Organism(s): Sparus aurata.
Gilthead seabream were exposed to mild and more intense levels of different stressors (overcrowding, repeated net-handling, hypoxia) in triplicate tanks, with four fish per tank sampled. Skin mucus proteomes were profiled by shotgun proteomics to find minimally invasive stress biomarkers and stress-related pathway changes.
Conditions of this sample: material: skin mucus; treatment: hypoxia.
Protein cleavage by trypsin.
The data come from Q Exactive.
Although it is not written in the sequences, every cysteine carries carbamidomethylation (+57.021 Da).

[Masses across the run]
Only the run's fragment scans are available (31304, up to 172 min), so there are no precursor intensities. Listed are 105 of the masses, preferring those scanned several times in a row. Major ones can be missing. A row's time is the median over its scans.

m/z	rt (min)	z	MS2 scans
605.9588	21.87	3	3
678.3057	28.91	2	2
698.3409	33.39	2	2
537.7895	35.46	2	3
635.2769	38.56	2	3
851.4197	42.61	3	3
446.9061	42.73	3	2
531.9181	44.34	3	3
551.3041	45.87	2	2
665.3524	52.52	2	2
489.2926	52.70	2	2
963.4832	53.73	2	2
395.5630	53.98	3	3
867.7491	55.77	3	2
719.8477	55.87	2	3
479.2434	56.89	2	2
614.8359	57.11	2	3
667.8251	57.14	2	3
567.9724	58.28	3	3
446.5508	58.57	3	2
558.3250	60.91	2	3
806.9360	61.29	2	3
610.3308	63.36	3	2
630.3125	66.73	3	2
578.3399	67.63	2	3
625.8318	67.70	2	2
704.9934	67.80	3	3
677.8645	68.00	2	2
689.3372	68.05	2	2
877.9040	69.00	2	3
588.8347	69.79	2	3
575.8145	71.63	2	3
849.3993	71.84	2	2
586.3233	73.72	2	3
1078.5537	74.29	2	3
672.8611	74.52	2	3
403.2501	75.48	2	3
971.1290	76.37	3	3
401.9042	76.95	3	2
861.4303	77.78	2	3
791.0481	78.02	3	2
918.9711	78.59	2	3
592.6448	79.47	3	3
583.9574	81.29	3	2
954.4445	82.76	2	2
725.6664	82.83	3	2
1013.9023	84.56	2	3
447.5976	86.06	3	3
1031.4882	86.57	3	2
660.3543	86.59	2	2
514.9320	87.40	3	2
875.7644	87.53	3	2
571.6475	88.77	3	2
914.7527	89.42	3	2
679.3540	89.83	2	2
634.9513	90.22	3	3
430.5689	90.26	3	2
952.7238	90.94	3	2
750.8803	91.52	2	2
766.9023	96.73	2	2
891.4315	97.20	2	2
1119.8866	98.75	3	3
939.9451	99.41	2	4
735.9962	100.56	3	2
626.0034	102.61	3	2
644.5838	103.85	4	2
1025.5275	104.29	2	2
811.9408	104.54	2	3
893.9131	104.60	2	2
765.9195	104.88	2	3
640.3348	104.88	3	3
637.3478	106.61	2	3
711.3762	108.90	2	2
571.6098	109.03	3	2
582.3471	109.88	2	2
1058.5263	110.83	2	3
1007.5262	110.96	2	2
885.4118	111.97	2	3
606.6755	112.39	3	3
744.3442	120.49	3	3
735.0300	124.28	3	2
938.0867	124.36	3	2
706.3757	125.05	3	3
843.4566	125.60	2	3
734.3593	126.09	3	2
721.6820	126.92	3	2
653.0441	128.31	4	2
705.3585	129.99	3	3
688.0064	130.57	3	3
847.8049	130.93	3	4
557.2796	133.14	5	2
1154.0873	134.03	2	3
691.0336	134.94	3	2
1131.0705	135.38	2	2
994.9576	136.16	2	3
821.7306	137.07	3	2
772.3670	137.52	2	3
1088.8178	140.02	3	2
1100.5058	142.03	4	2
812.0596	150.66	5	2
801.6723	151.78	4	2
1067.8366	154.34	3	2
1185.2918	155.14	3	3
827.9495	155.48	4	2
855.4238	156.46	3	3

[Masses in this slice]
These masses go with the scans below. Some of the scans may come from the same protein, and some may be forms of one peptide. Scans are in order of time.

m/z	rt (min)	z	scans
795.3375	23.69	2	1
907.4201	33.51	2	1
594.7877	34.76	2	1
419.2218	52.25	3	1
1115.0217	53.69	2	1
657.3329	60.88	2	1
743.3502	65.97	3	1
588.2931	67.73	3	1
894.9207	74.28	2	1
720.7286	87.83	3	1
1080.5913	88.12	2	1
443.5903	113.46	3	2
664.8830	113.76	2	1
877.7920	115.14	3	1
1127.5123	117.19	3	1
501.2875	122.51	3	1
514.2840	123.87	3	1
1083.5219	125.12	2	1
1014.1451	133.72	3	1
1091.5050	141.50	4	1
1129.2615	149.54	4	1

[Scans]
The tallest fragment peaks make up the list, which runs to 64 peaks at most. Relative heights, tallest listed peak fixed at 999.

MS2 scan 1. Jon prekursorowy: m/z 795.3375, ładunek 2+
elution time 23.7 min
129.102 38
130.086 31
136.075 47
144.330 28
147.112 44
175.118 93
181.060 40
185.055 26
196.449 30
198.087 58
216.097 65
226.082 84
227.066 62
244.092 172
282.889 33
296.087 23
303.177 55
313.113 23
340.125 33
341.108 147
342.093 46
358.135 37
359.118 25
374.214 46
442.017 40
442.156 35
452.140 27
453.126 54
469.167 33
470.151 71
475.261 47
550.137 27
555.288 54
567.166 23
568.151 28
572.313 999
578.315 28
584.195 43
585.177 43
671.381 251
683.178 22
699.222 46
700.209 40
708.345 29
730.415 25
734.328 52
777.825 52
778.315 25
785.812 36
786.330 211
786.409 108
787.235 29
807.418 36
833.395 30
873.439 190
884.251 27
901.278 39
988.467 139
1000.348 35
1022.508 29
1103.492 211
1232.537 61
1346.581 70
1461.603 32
Top hit: QDNEDDSDVPTAQR
Estimated confidence: 99%
Source protein: C-Jun-amino-terminal kinase-interacting protein 4 (SPAG9, A0A671VZD7)
Fragment annotation:
175.118  y1
303.177  y2
374.214  y3
475.261  y4
572.313  y5
671.381  y6
786.409  y7
873.439  y8
988.467  y9
1103.492  y10
1232.537  y11
1346.581  y12
1461.603  y13
244.092  b2
358.135  b3
555.288  y5-NH3
226.082  b2-H2O
227.066  b2-NH3
340.125  b3-H2O
341.108  b3-NH3
469.167  b4-H2O
470.151  b4-NH3
584.195  b5-H2O
585.177  b5-NH3
699.222  b6-H2O
700.209  b6-NH3
787.235  b7-NH3
901.278  b8-H2O
1000.348  b9-H2O
216.097  a2
786.330  precursor-H2O++
359.118  internal DNE

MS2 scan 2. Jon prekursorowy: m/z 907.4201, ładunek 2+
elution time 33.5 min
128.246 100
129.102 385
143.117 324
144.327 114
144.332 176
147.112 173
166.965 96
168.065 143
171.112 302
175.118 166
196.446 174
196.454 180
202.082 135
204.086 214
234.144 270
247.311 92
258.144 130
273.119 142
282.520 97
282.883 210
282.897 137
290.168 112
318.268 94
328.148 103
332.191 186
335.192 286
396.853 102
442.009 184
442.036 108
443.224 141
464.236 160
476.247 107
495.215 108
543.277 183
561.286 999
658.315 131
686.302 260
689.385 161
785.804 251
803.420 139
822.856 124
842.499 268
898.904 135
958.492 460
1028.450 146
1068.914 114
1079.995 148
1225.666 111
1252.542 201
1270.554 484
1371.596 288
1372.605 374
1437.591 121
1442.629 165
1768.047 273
Top hit: GISNATGGCCFKPETSK
Estimated confidence: 90%
Source protein: UBC core domain-containing protein (LOC115589783, A0A671TNC2)
Fragment annotation:
147.112  y1
234.144  y2
335.192  y3
464.236  y4
561.286  y5
689.385  y6
1270.554  y11
1371.596  y12
686.302  y12++
1442.629  y13
171.112  b2
258.144  b3
443.224  b5
658.315  b8
129.102  y1-H2O
543.277  y5-H2O
1252.542  y11-H2O
143.117  a2
898.904  precursor-NH3++
202.082  internal SN
273.119  internal SNA
328.148  internal PET
1372.605  y12 isotope

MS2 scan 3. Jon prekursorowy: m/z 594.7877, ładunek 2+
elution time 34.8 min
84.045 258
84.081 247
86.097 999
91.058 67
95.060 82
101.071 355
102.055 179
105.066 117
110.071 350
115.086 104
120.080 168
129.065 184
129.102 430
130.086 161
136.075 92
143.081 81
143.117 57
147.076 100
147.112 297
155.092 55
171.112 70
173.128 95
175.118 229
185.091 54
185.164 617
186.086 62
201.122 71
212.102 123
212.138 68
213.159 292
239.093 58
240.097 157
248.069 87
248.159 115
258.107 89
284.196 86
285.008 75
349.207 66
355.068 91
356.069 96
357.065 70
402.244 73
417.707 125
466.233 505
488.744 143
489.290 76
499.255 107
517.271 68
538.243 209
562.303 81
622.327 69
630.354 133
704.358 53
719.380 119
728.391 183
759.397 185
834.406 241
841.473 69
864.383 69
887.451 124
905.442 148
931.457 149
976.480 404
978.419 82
Top hit: IPNCTDEALR
Estimated confidence: 90%
Source protein: UBC core domain-containing protein (LOC115589783, A0A671TNC2)
Fragment annotation:
175.118  y1
704.358  y6
864.383  y7
978.419  y8
538.243  y9++
84.045  imm(E-H2O)
86.097  imm(L/I)
102.055  imm(E)
Apparently also in the isolation window: LVAADTEWRK [z=2] - y1 147.112, b2 213.159, b3 284.196, y3 489.290, y5 719.380, y6 834.406, y7 905.442, y8 976.480

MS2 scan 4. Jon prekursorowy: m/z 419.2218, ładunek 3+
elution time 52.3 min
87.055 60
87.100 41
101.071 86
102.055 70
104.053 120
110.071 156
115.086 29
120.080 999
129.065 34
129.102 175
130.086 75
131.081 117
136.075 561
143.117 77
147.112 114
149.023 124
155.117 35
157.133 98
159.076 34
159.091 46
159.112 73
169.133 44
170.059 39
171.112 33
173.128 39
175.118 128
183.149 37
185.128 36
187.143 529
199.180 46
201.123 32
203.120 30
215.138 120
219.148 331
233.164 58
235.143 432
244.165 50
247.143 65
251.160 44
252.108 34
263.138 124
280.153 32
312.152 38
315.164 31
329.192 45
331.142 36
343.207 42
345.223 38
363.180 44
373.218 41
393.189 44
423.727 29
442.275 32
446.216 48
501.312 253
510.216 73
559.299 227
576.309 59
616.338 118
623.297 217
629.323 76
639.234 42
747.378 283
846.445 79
Top hit: FVYVMDTRPK
Estimated confidence: 99%
Source protein: Myotubularin related protein 6 (MTMR6, A0A671WC50)
Fragment annotation:
147.112  y1
244.165  y2
501.312  y4
251.160  y4++
616.338  y5
747.378  y6
846.445  y7
423.727  y7++
247.143  b2
129.102  y1-H2O
130.086  y1-NH3
219.148  a2
235.143  internal VY-CO
263.138  internal VY
104.053  imm(M)
120.080  imm(F)
136.075  imm(Y)

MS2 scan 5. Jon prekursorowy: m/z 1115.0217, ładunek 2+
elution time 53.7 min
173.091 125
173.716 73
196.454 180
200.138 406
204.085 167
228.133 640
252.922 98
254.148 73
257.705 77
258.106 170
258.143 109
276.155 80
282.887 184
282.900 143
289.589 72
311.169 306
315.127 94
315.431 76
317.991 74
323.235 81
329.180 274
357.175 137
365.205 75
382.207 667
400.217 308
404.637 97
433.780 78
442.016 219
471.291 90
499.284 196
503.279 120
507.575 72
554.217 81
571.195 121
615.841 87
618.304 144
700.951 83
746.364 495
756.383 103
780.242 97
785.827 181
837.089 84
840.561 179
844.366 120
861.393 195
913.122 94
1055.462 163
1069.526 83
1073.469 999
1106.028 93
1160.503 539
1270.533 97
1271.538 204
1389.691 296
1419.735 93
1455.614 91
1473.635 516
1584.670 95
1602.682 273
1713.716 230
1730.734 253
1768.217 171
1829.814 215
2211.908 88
Top hit: NITAVQEGQQSPDDGADNLEK
Estimated confidence: 99%
Source protein: C-Jun-amino-terminal kinase-interacting protein 4 (SPAG9, A0A671VZD7)
Fragment annotation:
276.155  y2
503.279  y4
618.304  y5
746.364  y7
861.393  y8
1073.469  y10
1160.503  y11
1473.635  y14
1602.682  y15
1730.734  y16
1829.814  y17
228.133  b2
329.180  b3
400.217  b4
499.284  b5
756.383  b7
1069.526  b10
258.143  y2-H2O
844.366  y8-NH3
1055.462  y10-H2O
1271.538  y12-NH3
1455.614  y14-H2O
1584.670  y15-H2O
1713.716  y16-NH3
311.169  b3-H2O
382.207  b4-H2O
200.138  a2
471.291  a5
173.091  internal TA
258.106  internal QE
315.127  internal QEG
357.175  internal VQE
571.195  internal PDDGAD

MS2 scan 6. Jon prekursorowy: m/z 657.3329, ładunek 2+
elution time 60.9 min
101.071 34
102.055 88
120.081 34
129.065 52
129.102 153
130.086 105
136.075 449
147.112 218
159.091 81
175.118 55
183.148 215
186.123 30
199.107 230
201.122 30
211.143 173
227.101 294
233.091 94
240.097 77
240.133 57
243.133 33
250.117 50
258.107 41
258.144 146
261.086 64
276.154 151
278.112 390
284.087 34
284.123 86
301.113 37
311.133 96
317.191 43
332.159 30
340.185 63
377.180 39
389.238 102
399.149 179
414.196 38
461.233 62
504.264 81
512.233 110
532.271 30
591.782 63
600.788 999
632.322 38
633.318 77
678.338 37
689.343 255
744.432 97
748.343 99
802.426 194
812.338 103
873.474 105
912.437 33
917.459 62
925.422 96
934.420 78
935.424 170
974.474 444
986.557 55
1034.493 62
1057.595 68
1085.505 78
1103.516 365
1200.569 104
Top hit: LPEGDLGQDIEK
Estimated confidence: 99%
Source protein: Eukaryotic translation initiation factor 5A (eif5a2, A0A671YTM4)
Fragment annotation:
147.112  y1
276.154  y2
389.238  y3
504.264  y4
632.322  y5
689.343  y6
802.426  y7
917.459  y8
974.474  y9
1103.516  y10
1200.569  y11
600.788  y11++
211.143  b2
340.185  b3
512.233  b5
925.422  b9
129.102  y1-H2O
130.086  y1-NH3
258.144  y2-H2O
1085.505  y10-H2O
591.782  y11-H2O++
183.148  a2
199.107  internal PE-CO
227.101  internal PE
243.133  internal IE
284.123  internal PEG
301.113  internal GQD
399.149  internal PEGD
414.196  internal DLGQ
101.071  imm(Q)
102.055  imm(E)
Apparently also in the isolation window: YNVWDTAGQEK [z=2] - b2 278.112, b3 377.180, y4 461.233, y5 532.271, y6 633.318, y7 748.343, y8 934.420

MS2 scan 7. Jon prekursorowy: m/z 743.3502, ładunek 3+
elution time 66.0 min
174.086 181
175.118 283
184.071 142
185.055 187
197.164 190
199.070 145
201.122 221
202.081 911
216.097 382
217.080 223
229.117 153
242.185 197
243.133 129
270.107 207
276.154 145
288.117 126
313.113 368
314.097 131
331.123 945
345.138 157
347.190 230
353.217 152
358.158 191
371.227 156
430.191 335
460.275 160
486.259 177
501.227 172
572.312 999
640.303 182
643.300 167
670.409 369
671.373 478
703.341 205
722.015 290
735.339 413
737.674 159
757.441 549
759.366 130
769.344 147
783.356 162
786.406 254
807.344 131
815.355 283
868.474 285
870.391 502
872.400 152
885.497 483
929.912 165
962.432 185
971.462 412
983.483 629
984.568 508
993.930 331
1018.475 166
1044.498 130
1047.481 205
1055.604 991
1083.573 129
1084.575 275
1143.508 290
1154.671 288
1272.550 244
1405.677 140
Top hit: KLEDICPSTHNM(+15.99)DVPNVSR
Estimated confidence: 98%
Source protein: Eukaryotic translation initiation factor 5A (eif5a2, A0A671YTM4)
Fragment annotation:
175.118  y1
572.312  y5
671.373  y6
786.406  y7
1047.481  y9
643.300  y11++
735.339  y13++
815.355  y14++
993.930  y17++
242.185  b2
371.227  b3
759.366  b6
1044.498  b9
983.483  y9-CH4SO
1405.677  y13-CH4SO
703.341  y13-CH4SO++
783.356  y14-CH4SO++
353.217  b3-H2O
722.015  precursor-CH4SO+++
737.674  precursor-NH3+++
358.158  internal LED
Apparently also in the isolation window: NSEVAVQSPILAEK [z=2] - b2 202.081, y2 276.154, b3 331.123, y3 347.190, b4 430.191, y4 460.275, b5 501.227, y6 670.409, y7 757.441, y8 885.497, y9 984.568, y10 1055.604, y11 1154.671

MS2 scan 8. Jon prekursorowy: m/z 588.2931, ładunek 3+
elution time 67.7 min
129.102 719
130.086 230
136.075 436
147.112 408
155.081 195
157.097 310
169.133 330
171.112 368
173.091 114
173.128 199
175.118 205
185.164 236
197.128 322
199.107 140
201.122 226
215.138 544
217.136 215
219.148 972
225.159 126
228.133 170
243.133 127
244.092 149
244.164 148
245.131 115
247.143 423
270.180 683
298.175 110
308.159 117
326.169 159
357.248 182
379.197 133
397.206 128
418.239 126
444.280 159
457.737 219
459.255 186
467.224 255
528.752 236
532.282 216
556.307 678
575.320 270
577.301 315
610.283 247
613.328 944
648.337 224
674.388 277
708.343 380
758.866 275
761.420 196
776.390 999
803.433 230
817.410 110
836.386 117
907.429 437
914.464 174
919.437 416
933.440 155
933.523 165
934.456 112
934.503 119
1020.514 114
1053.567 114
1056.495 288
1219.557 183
Top hit: FVTPVYHCNINSVGR
Estimated confidence: 99%
Source protein: UBC core domain-containing protein (LOC115589783, A0A671TNC2)
Fragment annotation:
175.118  y1
418.239  y4
532.282  y5
919.437  y8
1056.495  y9
528.752  y9++
1219.557  y10
610.283  y10++
708.343  y12++
758.866  y13++
247.143  b2
219.148  a2
298.175  internal VTP
136.075  imm(Y)

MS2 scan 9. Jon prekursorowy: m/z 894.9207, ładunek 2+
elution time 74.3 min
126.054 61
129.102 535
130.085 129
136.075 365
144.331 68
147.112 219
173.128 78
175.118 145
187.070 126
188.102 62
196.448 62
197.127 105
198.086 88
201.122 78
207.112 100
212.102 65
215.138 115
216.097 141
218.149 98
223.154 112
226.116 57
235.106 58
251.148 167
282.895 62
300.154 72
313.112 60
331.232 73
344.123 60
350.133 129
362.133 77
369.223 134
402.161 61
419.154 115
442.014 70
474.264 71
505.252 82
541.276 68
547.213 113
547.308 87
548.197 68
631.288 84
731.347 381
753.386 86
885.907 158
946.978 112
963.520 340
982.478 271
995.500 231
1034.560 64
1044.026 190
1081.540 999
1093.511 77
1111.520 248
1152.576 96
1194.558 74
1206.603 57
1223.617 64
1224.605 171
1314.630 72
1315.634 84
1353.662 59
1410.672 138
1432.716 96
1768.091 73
Top hit: QSYGELEGTYNSELAK
Estimated confidence: 99%
Source protein: Myotubularin related protein 6 (MTMR6, A0A671WC50)
Fragment annotation:
147.112  y1
218.149  y2
331.232  y3
547.308  y5
982.478  y9
1111.520  y10
1224.605  y11
1410.672  y13
216.097  b2
129.102  y1-H2O
130.085  y1-NH3
201.122  y2-NH3
1093.511  y10-H2O
1206.603  y11-H2O
198.086  b2-H2O
362.133  b3-NH3
419.154  b4-NH3
547.213  b5-H2O
548.197  b5-NH3
188.102  a2
885.907  precursor-H2O++
300.154  internal GEL
350.133  internal YGE
136.075  imm(Y)

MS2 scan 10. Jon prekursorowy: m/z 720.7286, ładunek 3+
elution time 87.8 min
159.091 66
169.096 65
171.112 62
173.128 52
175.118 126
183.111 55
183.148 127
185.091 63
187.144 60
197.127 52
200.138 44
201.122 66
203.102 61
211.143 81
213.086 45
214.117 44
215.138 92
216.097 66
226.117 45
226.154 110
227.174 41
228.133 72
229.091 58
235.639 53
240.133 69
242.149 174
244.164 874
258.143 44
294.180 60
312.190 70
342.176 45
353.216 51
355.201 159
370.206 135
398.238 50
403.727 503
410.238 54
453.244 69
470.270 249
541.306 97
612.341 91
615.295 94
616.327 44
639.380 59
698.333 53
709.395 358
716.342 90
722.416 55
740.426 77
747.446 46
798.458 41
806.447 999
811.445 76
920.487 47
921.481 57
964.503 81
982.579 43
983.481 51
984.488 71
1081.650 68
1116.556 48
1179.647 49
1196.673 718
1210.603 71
Top hit: LQQLGVTPITTSDPPAAPPTR
Estimated confidence: 99%
Source protein: Myotubularin related protein 6 (MTMR6, A0A671WC50)
Fragment annotation:
175.118  y1
470.270  y4
235.639  y4++
541.306  y5
612.341  y6
709.395  y7
355.201  y7++
806.447  y8
403.727  y8++
921.481  y9
1210.603  y12
242.149  b2
370.206  b3
639.380  b6
740.426  b7
453.244  y4-NH3
722.416  b7-H2O
169.096  internal PA
171.112  internal LG
173.128  internal VT-CO
183.111  internal VT-H2O
183.148  internal PI-CO
185.091  internal DP-CO
187.144  internal IT-CO
197.127  internal IT-H2O
201.122  internal VT
203.102  internal TT
211.143  internal PI
213.086  internal DP
215.138  internal IT
240.133  internal PAA
258.143  internal GVT
294.180  internal TPI-H2O
312.190  internal TPI
398.238  internal QLGV
615.295  internal PITTSD

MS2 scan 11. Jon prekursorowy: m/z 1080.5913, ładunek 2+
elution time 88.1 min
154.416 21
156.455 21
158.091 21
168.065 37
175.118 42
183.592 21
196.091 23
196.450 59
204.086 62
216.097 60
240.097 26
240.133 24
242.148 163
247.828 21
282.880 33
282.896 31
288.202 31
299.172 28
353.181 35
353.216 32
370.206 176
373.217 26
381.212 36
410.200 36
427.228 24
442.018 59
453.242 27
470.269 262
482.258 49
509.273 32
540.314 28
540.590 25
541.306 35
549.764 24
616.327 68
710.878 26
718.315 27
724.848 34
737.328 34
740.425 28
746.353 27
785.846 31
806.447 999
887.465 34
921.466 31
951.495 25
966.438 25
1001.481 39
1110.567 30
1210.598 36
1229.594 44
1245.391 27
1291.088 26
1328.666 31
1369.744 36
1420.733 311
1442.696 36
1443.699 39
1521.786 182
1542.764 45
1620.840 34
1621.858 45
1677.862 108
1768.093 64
The same neutral mass as scan 10, in a different charge state and at about the same time. Recurring here: scan 10's b3, b7, y1, y4, y5, y8, y9 and y12.
Top hit: LQQLGVTPITTSDPPAAPPTR
Estimated confidence: 99%
Source protein: Myotubularin related protein 6 (MTMR6, A0A671WC50)
Fragment annotation:
175.118  y1
373.217  y3
470.269  y4
541.306  y5
806.447  y8
921.466  y9
1210.598  y12
1420.733  y14
1521.786  y15
1620.840  y16
1677.862  y17
242.148  b2
370.206  b3
540.314  b5
740.425  b7
158.091  y1-NH3
453.242  y4-NH3
887.465  y18-NH3++
951.495  y19-NH3++
353.181  b3-NH3
240.133  internal PAA
299.172  internal QLG
427.228  internal QQLG

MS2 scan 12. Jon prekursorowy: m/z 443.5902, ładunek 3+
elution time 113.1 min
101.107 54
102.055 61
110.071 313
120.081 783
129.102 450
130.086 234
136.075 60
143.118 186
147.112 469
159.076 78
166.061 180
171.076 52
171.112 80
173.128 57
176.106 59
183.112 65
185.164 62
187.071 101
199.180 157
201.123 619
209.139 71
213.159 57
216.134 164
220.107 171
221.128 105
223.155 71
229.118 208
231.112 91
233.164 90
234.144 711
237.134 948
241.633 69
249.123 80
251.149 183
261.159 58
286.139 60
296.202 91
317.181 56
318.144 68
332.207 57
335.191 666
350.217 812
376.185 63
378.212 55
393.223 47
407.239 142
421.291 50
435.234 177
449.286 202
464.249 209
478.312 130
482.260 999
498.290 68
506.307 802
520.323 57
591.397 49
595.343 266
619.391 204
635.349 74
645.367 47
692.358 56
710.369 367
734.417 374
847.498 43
Top hit: VHLVGIDIFTSK
Estimated confidence: 99%
Source protein: Eukaryotic translation initiation factor 5A (eif5a2, A0A671YTM4)
Fragment annotation:
147.112  y1
234.144  y2
335.191  y3
482.260  y4
241.633  y4++
595.343  y5
710.369  y6
237.134  b2
350.217  b3
449.286  b4
506.307  b5
619.391  b6
734.417  b7
847.498  b8
129.102  y1-H2O
130.086  y1-NH3
216.134  y2-H2O
317.181  y3-H2O
464.249  y4-H2O
692.358  y6-H2O
332.207  b3-H2O
209.139  a2
421.291  a4
478.312  a5
591.397  a6
143.118  internal GI-CO
171.112  internal GI
185.164  internal LV-CO
201.123  internal ID-CO
213.159  internal LV
221.128  internal FT-CO
223.155  internal HL-CO
229.118  internal ID
231.112  internal FT-H2O
233.164  internal IF-CO
249.123  internal FT
251.149  internal HL
261.159  internal IF
286.139  internal GID
376.185  internal DIF
407.239  internal HLVG
101.107  imm(K)
110.071  imm(H)
120.081  imm(F)

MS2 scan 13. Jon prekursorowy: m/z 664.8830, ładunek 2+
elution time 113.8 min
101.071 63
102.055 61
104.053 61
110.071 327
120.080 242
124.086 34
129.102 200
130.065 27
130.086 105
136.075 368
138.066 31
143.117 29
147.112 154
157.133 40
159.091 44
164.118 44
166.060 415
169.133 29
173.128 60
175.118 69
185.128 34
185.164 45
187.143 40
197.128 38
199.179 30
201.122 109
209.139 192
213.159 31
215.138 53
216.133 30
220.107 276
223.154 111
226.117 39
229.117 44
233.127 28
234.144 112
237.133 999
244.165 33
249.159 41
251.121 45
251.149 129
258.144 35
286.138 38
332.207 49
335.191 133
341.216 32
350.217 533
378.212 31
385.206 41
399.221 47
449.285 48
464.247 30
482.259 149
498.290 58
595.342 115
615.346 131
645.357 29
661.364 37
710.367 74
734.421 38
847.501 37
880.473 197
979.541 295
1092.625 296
The same neutral mass as scan 12, at another charge. The peaks in common include scan 12's b7, b8, y1, y2, y3, y4, y5 and y6.
Top hit: VHLVGIDIFTSK
Estimated confidence: 99%
Source protein: Eukaryotic translation initiation factor 5A (eif5a2, A0A671YTM4)
Fragment annotation:
147.112  y1
234.144  y2
335.191  y3
482.259  y4
595.342  y5
710.367  y6
880.473  y8
979.541  y9
1092.625  y10
615.346  y11++
237.133  b2
350.217  b3
449.285  b4
734.421  b7
847.501  b8
129.102  y1-H2O
130.086  y1-NH3
216.133  y2-H2O
464.247  y4-H2O
332.207  b3-H2O
209.139  a2
185.164  internal LV-CO
201.122  internal ID-CO
213.159  internal LV
223.154  internal HL-CO
229.117  internal ID
251.149  internal HL
286.138  internal GID
385.206  internal VGID
399.221  internal GIDI
110.071  imm(H)
120.080  imm(F)

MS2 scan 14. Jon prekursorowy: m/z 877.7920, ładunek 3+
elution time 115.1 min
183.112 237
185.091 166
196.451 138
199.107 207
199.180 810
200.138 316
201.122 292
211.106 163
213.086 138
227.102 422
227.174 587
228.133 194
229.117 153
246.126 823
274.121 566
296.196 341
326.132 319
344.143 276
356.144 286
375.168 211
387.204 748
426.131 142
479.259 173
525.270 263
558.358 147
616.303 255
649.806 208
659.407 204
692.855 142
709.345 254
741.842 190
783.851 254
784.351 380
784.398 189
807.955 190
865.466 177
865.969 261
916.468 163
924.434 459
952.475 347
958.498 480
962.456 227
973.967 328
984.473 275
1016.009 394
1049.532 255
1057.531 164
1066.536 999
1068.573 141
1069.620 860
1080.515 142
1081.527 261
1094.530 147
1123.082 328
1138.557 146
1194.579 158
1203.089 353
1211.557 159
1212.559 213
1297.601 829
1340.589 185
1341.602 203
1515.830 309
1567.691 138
Top hit: ILCLTDGEDVGSSSKPDVVTANLIK
Estimated confidence: 90%
Source protein: UBC core domain-containing protein (LOC115589783, A0A671TNC2)
Fragment annotation:
558.358  y5
659.407  y6
1069.620  y10
1515.830  y15
807.955  y16++
865.466  y17++
958.498  y19++
1016.009  y20++
1066.536  y21++
1123.082  y22++
1203.089  y23++
227.174  b2
387.204  b3
1057.531  y21-H2O++
1194.579  y23-NH3++
199.180  a2
326.132  internal EDV-H2O
344.143  internal EDV
375.168  internal CLT
865.969  y17++ isotope

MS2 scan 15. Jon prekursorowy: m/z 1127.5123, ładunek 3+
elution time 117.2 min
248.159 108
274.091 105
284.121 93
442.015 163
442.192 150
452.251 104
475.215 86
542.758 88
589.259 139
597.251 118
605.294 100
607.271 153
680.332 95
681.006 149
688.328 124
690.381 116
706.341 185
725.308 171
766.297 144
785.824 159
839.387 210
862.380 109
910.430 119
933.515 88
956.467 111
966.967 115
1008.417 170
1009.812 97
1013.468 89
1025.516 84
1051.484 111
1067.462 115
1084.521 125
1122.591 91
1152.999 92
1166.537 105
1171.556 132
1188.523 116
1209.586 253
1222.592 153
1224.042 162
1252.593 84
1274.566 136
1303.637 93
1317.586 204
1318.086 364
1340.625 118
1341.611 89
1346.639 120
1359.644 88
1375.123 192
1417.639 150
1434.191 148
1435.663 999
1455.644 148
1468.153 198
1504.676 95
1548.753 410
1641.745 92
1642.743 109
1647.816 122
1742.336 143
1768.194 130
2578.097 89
Top hit: AGSASATSLSTAASDVTMESVDMPLHEQEVSDR selected as M+1
Estimated confidence: 90%
Source protein: C-Jun-amino-terminal kinase-interacting protein 4 (SPAG9, A0A671VZD7)
Fragment annotation:
605.294  y5
862.380  y7
1209.586  y10
1340.625  y11
1455.644  y12
1641.745  y14
1051.484  y18++
1317.586  y24++
1417.639  y26++
1468.153  y27++
1359.644  b16-H2O
1318.086  y24++ isotope
1642.743  y14 isotope

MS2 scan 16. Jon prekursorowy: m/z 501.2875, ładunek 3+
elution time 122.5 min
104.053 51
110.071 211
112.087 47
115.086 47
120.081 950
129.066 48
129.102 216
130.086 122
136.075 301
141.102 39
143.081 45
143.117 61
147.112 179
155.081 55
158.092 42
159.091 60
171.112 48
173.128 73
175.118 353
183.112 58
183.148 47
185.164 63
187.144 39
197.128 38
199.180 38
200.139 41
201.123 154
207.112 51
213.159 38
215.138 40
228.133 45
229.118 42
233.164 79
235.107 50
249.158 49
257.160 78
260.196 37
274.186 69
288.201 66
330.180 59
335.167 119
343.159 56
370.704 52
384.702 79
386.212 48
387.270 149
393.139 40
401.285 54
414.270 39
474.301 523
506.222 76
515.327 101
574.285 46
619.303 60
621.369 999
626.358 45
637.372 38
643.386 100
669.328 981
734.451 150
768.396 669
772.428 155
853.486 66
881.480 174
Top hit: TQRPADVIFSLVR
Estimated confidence: 99%
Source protein: DNA replication licensing factor MCM7 (MCM7, A0A671XX92)
Fragment annotation:
175.118  y1
274.186  y2
387.270  y3
474.301  y4
621.369  y5
734.451  y6
386.212  b3
669.328  b6
335.167  b6++
768.396  b7
384.702  b7++
881.480  b8
158.092  y1-NH3
257.160  y2-NH3
853.486  a8
173.128  internal SL-CO
183.112  internal SL-H2O
185.164  internal VI-CO
201.123  internal SL
207.112  internal FS-CO
213.159  internal VI
235.107  internal FS
112.087  imm(R-NH3)
120.081  imm(F)

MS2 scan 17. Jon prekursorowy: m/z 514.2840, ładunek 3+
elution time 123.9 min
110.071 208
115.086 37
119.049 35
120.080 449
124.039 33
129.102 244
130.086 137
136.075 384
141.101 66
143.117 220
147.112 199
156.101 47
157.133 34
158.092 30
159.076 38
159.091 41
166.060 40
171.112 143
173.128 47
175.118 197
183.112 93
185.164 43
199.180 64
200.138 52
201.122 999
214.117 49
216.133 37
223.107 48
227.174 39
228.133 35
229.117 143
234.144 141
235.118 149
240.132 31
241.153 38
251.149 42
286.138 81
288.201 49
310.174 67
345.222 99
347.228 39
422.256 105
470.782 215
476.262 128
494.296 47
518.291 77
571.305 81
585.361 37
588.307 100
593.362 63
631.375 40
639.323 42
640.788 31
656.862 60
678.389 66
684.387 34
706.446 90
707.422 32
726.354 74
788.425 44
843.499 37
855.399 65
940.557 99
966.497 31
Top hit: DLGLSDPHLVFLSK
Estimated confidence: 99%
Source protein: UBC core domain-containing protein (LOC115589783, A0A671TNC2)
Fragment annotation:
147.112  y1
234.144  y2
347.228  y3
494.296  y4
593.362  y5
706.446  y6
843.499  y7
422.256  y7++
940.557  y8
470.782  y8++
656.862  y12++
229.117  b2
286.138  b3
129.102  y1-H2O
130.086  y1-NH3
216.133  y2-H2O
201.122  a2
143.117  internal LG-CO
171.112  internal LG
235.118  internal PH
251.149  internal HL
707.422  internal PHLVFL
110.071  imm(H)
120.080  imm(F)

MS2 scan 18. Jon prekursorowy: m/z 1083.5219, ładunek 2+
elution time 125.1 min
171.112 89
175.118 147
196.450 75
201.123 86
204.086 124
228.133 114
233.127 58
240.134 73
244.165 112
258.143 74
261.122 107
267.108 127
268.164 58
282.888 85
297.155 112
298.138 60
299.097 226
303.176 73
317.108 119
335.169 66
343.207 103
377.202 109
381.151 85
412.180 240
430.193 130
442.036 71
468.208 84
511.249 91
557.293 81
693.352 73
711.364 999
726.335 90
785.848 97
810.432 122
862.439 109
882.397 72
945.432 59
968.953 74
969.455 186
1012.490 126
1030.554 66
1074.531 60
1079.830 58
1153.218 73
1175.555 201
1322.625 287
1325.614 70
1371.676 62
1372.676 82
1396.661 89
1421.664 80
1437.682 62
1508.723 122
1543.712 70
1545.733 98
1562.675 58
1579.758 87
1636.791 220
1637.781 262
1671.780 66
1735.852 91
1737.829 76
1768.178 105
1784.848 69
Top hit: DGGSIVGASVFYSDVPGPESPK selected as M+1
Estimated confidence: 99%
Source protein: C-Jun-amino-terminal kinase-interacting protein 4 (SPAG9, A0A671VZD7)
Fragment annotation:
244.165  y2
557.293  y5
711.364  y7
810.432  y8
1012.490  y10
1175.555  y11
1322.625  y12
1508.723  y14
1579.758  y15
1636.791  y16
1735.852  y17
317.108  b4
430.193  b5
693.352  y7-H2O
299.097  b4-H2O
412.180  b5-H2O
511.249  b6-H2O
726.335  b9-H2O
201.123  internal SI
228.133  internal VGA
240.134  internal GSI-H2O
258.143  internal GSI
468.208  internal PGPES
1637.781  y16 isotope

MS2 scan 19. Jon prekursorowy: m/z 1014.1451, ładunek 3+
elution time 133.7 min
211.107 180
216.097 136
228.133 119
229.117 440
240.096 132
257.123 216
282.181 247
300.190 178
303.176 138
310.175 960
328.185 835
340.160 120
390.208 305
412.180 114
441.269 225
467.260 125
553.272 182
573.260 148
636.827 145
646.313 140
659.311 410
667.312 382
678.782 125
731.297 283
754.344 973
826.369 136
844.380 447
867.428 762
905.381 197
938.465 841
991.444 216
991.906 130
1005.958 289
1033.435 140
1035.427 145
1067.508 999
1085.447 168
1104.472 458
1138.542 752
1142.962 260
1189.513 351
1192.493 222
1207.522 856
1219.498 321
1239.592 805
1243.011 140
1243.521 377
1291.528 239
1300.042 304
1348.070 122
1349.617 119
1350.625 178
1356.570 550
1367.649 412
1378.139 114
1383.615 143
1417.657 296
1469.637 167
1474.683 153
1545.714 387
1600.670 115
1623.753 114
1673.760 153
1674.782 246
Top hit: EAYTEHIFTDPLGAQQTAEALSNYSQR
Estimated confidence: 99%
Source protein: C-Jun-amino-terminal kinase-interacting protein 4 (SPAG9, A0A671VZD7)
Fragment annotation:
303.176  y2
390.208  y3
553.272  y4
667.312  y5
754.344  y6
867.428  y7
938.465  y8
1067.508  y9
1138.542  y10
1239.592  y11
1367.649  y12
1623.753  y15
731.297  b6
844.380  b7
991.444  b8
1207.522  b10
1417.657  b12
1474.683  b13
1545.714  b14
1673.760  b15
1350.625  y12-NH3
826.369  b7-H2O
1189.513  b10-H2O
216.097  internal SQ
257.123  internal QQ
467.260  internal PLGAQ

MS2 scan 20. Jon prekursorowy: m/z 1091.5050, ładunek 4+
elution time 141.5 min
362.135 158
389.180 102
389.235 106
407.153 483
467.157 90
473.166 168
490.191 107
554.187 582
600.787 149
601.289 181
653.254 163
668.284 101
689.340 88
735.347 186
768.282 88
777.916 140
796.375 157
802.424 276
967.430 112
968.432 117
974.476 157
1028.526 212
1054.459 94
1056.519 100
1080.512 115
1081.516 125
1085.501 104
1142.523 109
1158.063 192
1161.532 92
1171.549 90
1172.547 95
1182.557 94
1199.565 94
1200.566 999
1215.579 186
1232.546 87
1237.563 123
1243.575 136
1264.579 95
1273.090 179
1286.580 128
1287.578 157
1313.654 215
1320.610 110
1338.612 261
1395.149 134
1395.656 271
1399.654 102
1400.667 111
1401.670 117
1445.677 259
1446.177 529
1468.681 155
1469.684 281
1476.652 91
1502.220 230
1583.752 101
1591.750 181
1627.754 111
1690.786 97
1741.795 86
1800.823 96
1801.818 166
Compared with scan 6, this peptide measures about 3049.34 Da heavier. Recurring here: scan 6's y3, y6, y7, y9, y11 and y11++.
Top hit: DYQM(+15.99)VDINDSYLTLMDDSGDTREDLKLPEGDLGQDIEK
Estimated confidence: 90%
Source protein: Eukaryotic translation initiation factor 5A (eif5a2, A0A671YTM4)
Fragment annotation:
389.235  y3
689.340  y6
802.424  y7
974.476  y9
1200.566  y11
600.787  y11++
1313.654  y12
777.916  y14++
1028.526  y18++
1158.063  y21++
1215.579  y22++
1273.090  y23++
1338.612  y24++
1395.149  y25++
1445.677  y26++
1502.220  y27++
1583.752  y28++
1741.795  y31++
1161.532  y31+++
1237.563  y33+++
407.153  b3
554.187  b4
653.254  b5
768.282  b6
1085.501  y10-H2O
1182.557  y11-H2O
1264.579  y23-NH3++
490.191  b4-CH4SO
362.135  internal M(+15.99)VD
601.289  y11++ isotope
1395.656  y25++ isotope
1446.177  y26++ isotope
Apparently also in the isolation window: NLSEVDRELDDLQEGSPQYLDALDEYNK [z=3] - y5 668.284, y8 967.430, b9 1056.519, y9 1080.512, b10 1171.549, y10 1243.575, b11 1286.580, b12 1399.654, y12 1468.681, b16 1800.823

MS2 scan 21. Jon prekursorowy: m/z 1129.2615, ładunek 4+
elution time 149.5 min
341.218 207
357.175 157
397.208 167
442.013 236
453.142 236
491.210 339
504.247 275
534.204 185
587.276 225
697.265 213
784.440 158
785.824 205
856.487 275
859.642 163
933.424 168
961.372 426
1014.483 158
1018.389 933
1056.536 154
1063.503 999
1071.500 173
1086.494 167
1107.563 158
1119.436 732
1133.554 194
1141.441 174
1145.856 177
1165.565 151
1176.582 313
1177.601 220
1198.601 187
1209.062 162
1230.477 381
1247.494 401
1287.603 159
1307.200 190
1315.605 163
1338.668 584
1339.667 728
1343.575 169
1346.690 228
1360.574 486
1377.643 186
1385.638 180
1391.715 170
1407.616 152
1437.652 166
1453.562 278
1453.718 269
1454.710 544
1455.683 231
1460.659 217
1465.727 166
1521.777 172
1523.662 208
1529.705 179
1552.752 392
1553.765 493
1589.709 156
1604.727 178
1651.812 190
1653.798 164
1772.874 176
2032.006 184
Top hit: MICEYSEEVTPIAVEMTQHLAMTFNQVIQTGPDEEGGDDK selected as M+1
Estimated confidence: 80%
Could also be: MICEYSEEVTPIAVEMTQHLAMTFN(+0.98)QVIQTGPDEEGGDDK (confidence 5%); none of these (confidence 15%)
A deamidated peptide is hard to tell from a heavier isotope of the unmodified one.
Source protein: Importin 7 (IPO7, A0A671WA35)
Fragment annotation (first sequence):
491.210  y5
961.372  y9
1018.389  y10
1119.436  y11
1247.494  y12
1360.574  y13
534.204  b4
697.265  b5
1141.441  b9
1523.662  b13
1230.477  y12-NH3
1604.727  b14-H2O
341.218  internal QVI
453.142  internal CEY

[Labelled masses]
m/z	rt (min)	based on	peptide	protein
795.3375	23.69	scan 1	QDNEDDSDVPTAQR	SPAG9
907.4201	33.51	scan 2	GISNATGGCCFKPETSK	UBC core domain-containing protein (A0A671TNC2)
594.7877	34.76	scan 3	IPNCTDEALR	UBC core domain-containing protein (A0A671TNC2)
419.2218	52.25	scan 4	FVYVMDTRPK	MTMR6
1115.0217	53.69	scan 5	NITAVQEGQQSPDDGADNLEK	SPAG9
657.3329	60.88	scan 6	LPEGDLGQDIEK	eif5a2
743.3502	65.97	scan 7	KLEDICPSTHNM(+15.99)DVPNVSR	eif5a2
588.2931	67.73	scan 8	FVTPVYHCNINSVGR	UBC core domain-containing protein (A0A671TNC2)
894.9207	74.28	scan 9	QSYGELEGTYNSELAK	MTMR6
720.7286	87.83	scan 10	LQQLGVTPITTSDPPAAPPTR	MTMR6
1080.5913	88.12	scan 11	LQQLGVTPITTSDPPAAPPTR	MTMR6
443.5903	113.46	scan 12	VHLVGIDIFTSK	eif5a2
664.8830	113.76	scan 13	VHLVGIDIFTSK	eif5a2
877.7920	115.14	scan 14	ILCLTDGEDVGSSSKPDVVTANLIK	UBC core domain-containing protein (A0A671TNC2)
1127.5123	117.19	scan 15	AGSASATSLSTAASDVTMESVDMPLHEQEVSDR selected as M+1	SPAG9
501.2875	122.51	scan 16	TQRPADVIFSLVR	MCM7
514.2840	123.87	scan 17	DLGLSDPHLVFLSK	UBC core domain-containing protein (A0A671TNC2)
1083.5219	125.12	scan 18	DGGSIVGASVFYSDVPGPESPK selected as M+1	SPAG9
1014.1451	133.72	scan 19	EAYTEHIFTDPLGAQQTAEALSNYSQR	SPAG9
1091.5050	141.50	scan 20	DYQM(+15.99)VDINDSYLTLMDDSGDTREDLKLPEGDLGQDIEK	eif5a2
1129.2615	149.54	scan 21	MICEYSEEVTPIAVEMTQHLAMTFNQVIQTGPDEEGGDDK selected as M+1 (uncertain)	IPO7

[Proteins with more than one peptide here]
- Scans 1, 5, 15, 18 and 19: 5 peptides of C-Jun-amino-terminal kinase-interacting protein 4 (SPAG9, A0A671VZD7). These scans cover residues 324-356, 373-393, 542-555, 760-781 and 952-978 of its 1355 residues.
- Scans 2, 3, 8, 14 and 17: 5 peptides of UBC core domain-containing protein (LOC115589783, A0A671TNC2). These scans cover residues 90-99, 168-181, 347-371, 415-431 and 578-592 of its 747 residues.
- Scans 4, 9, 10 and 11: 3 peptides of Myotubularin related protein 6 (MTMR6, A0A671WC50). These scans cover residues 245-254, 550-570 and 635-650 of its 667 residues.
- Scans 6, 7, 12, 13 and 20: 4 peptides of Eukaryotic translation initiation factor 5A (eif5a2, A0A671YTM4). These scans cover residues 57-87 and 89-126 of its 154 residues.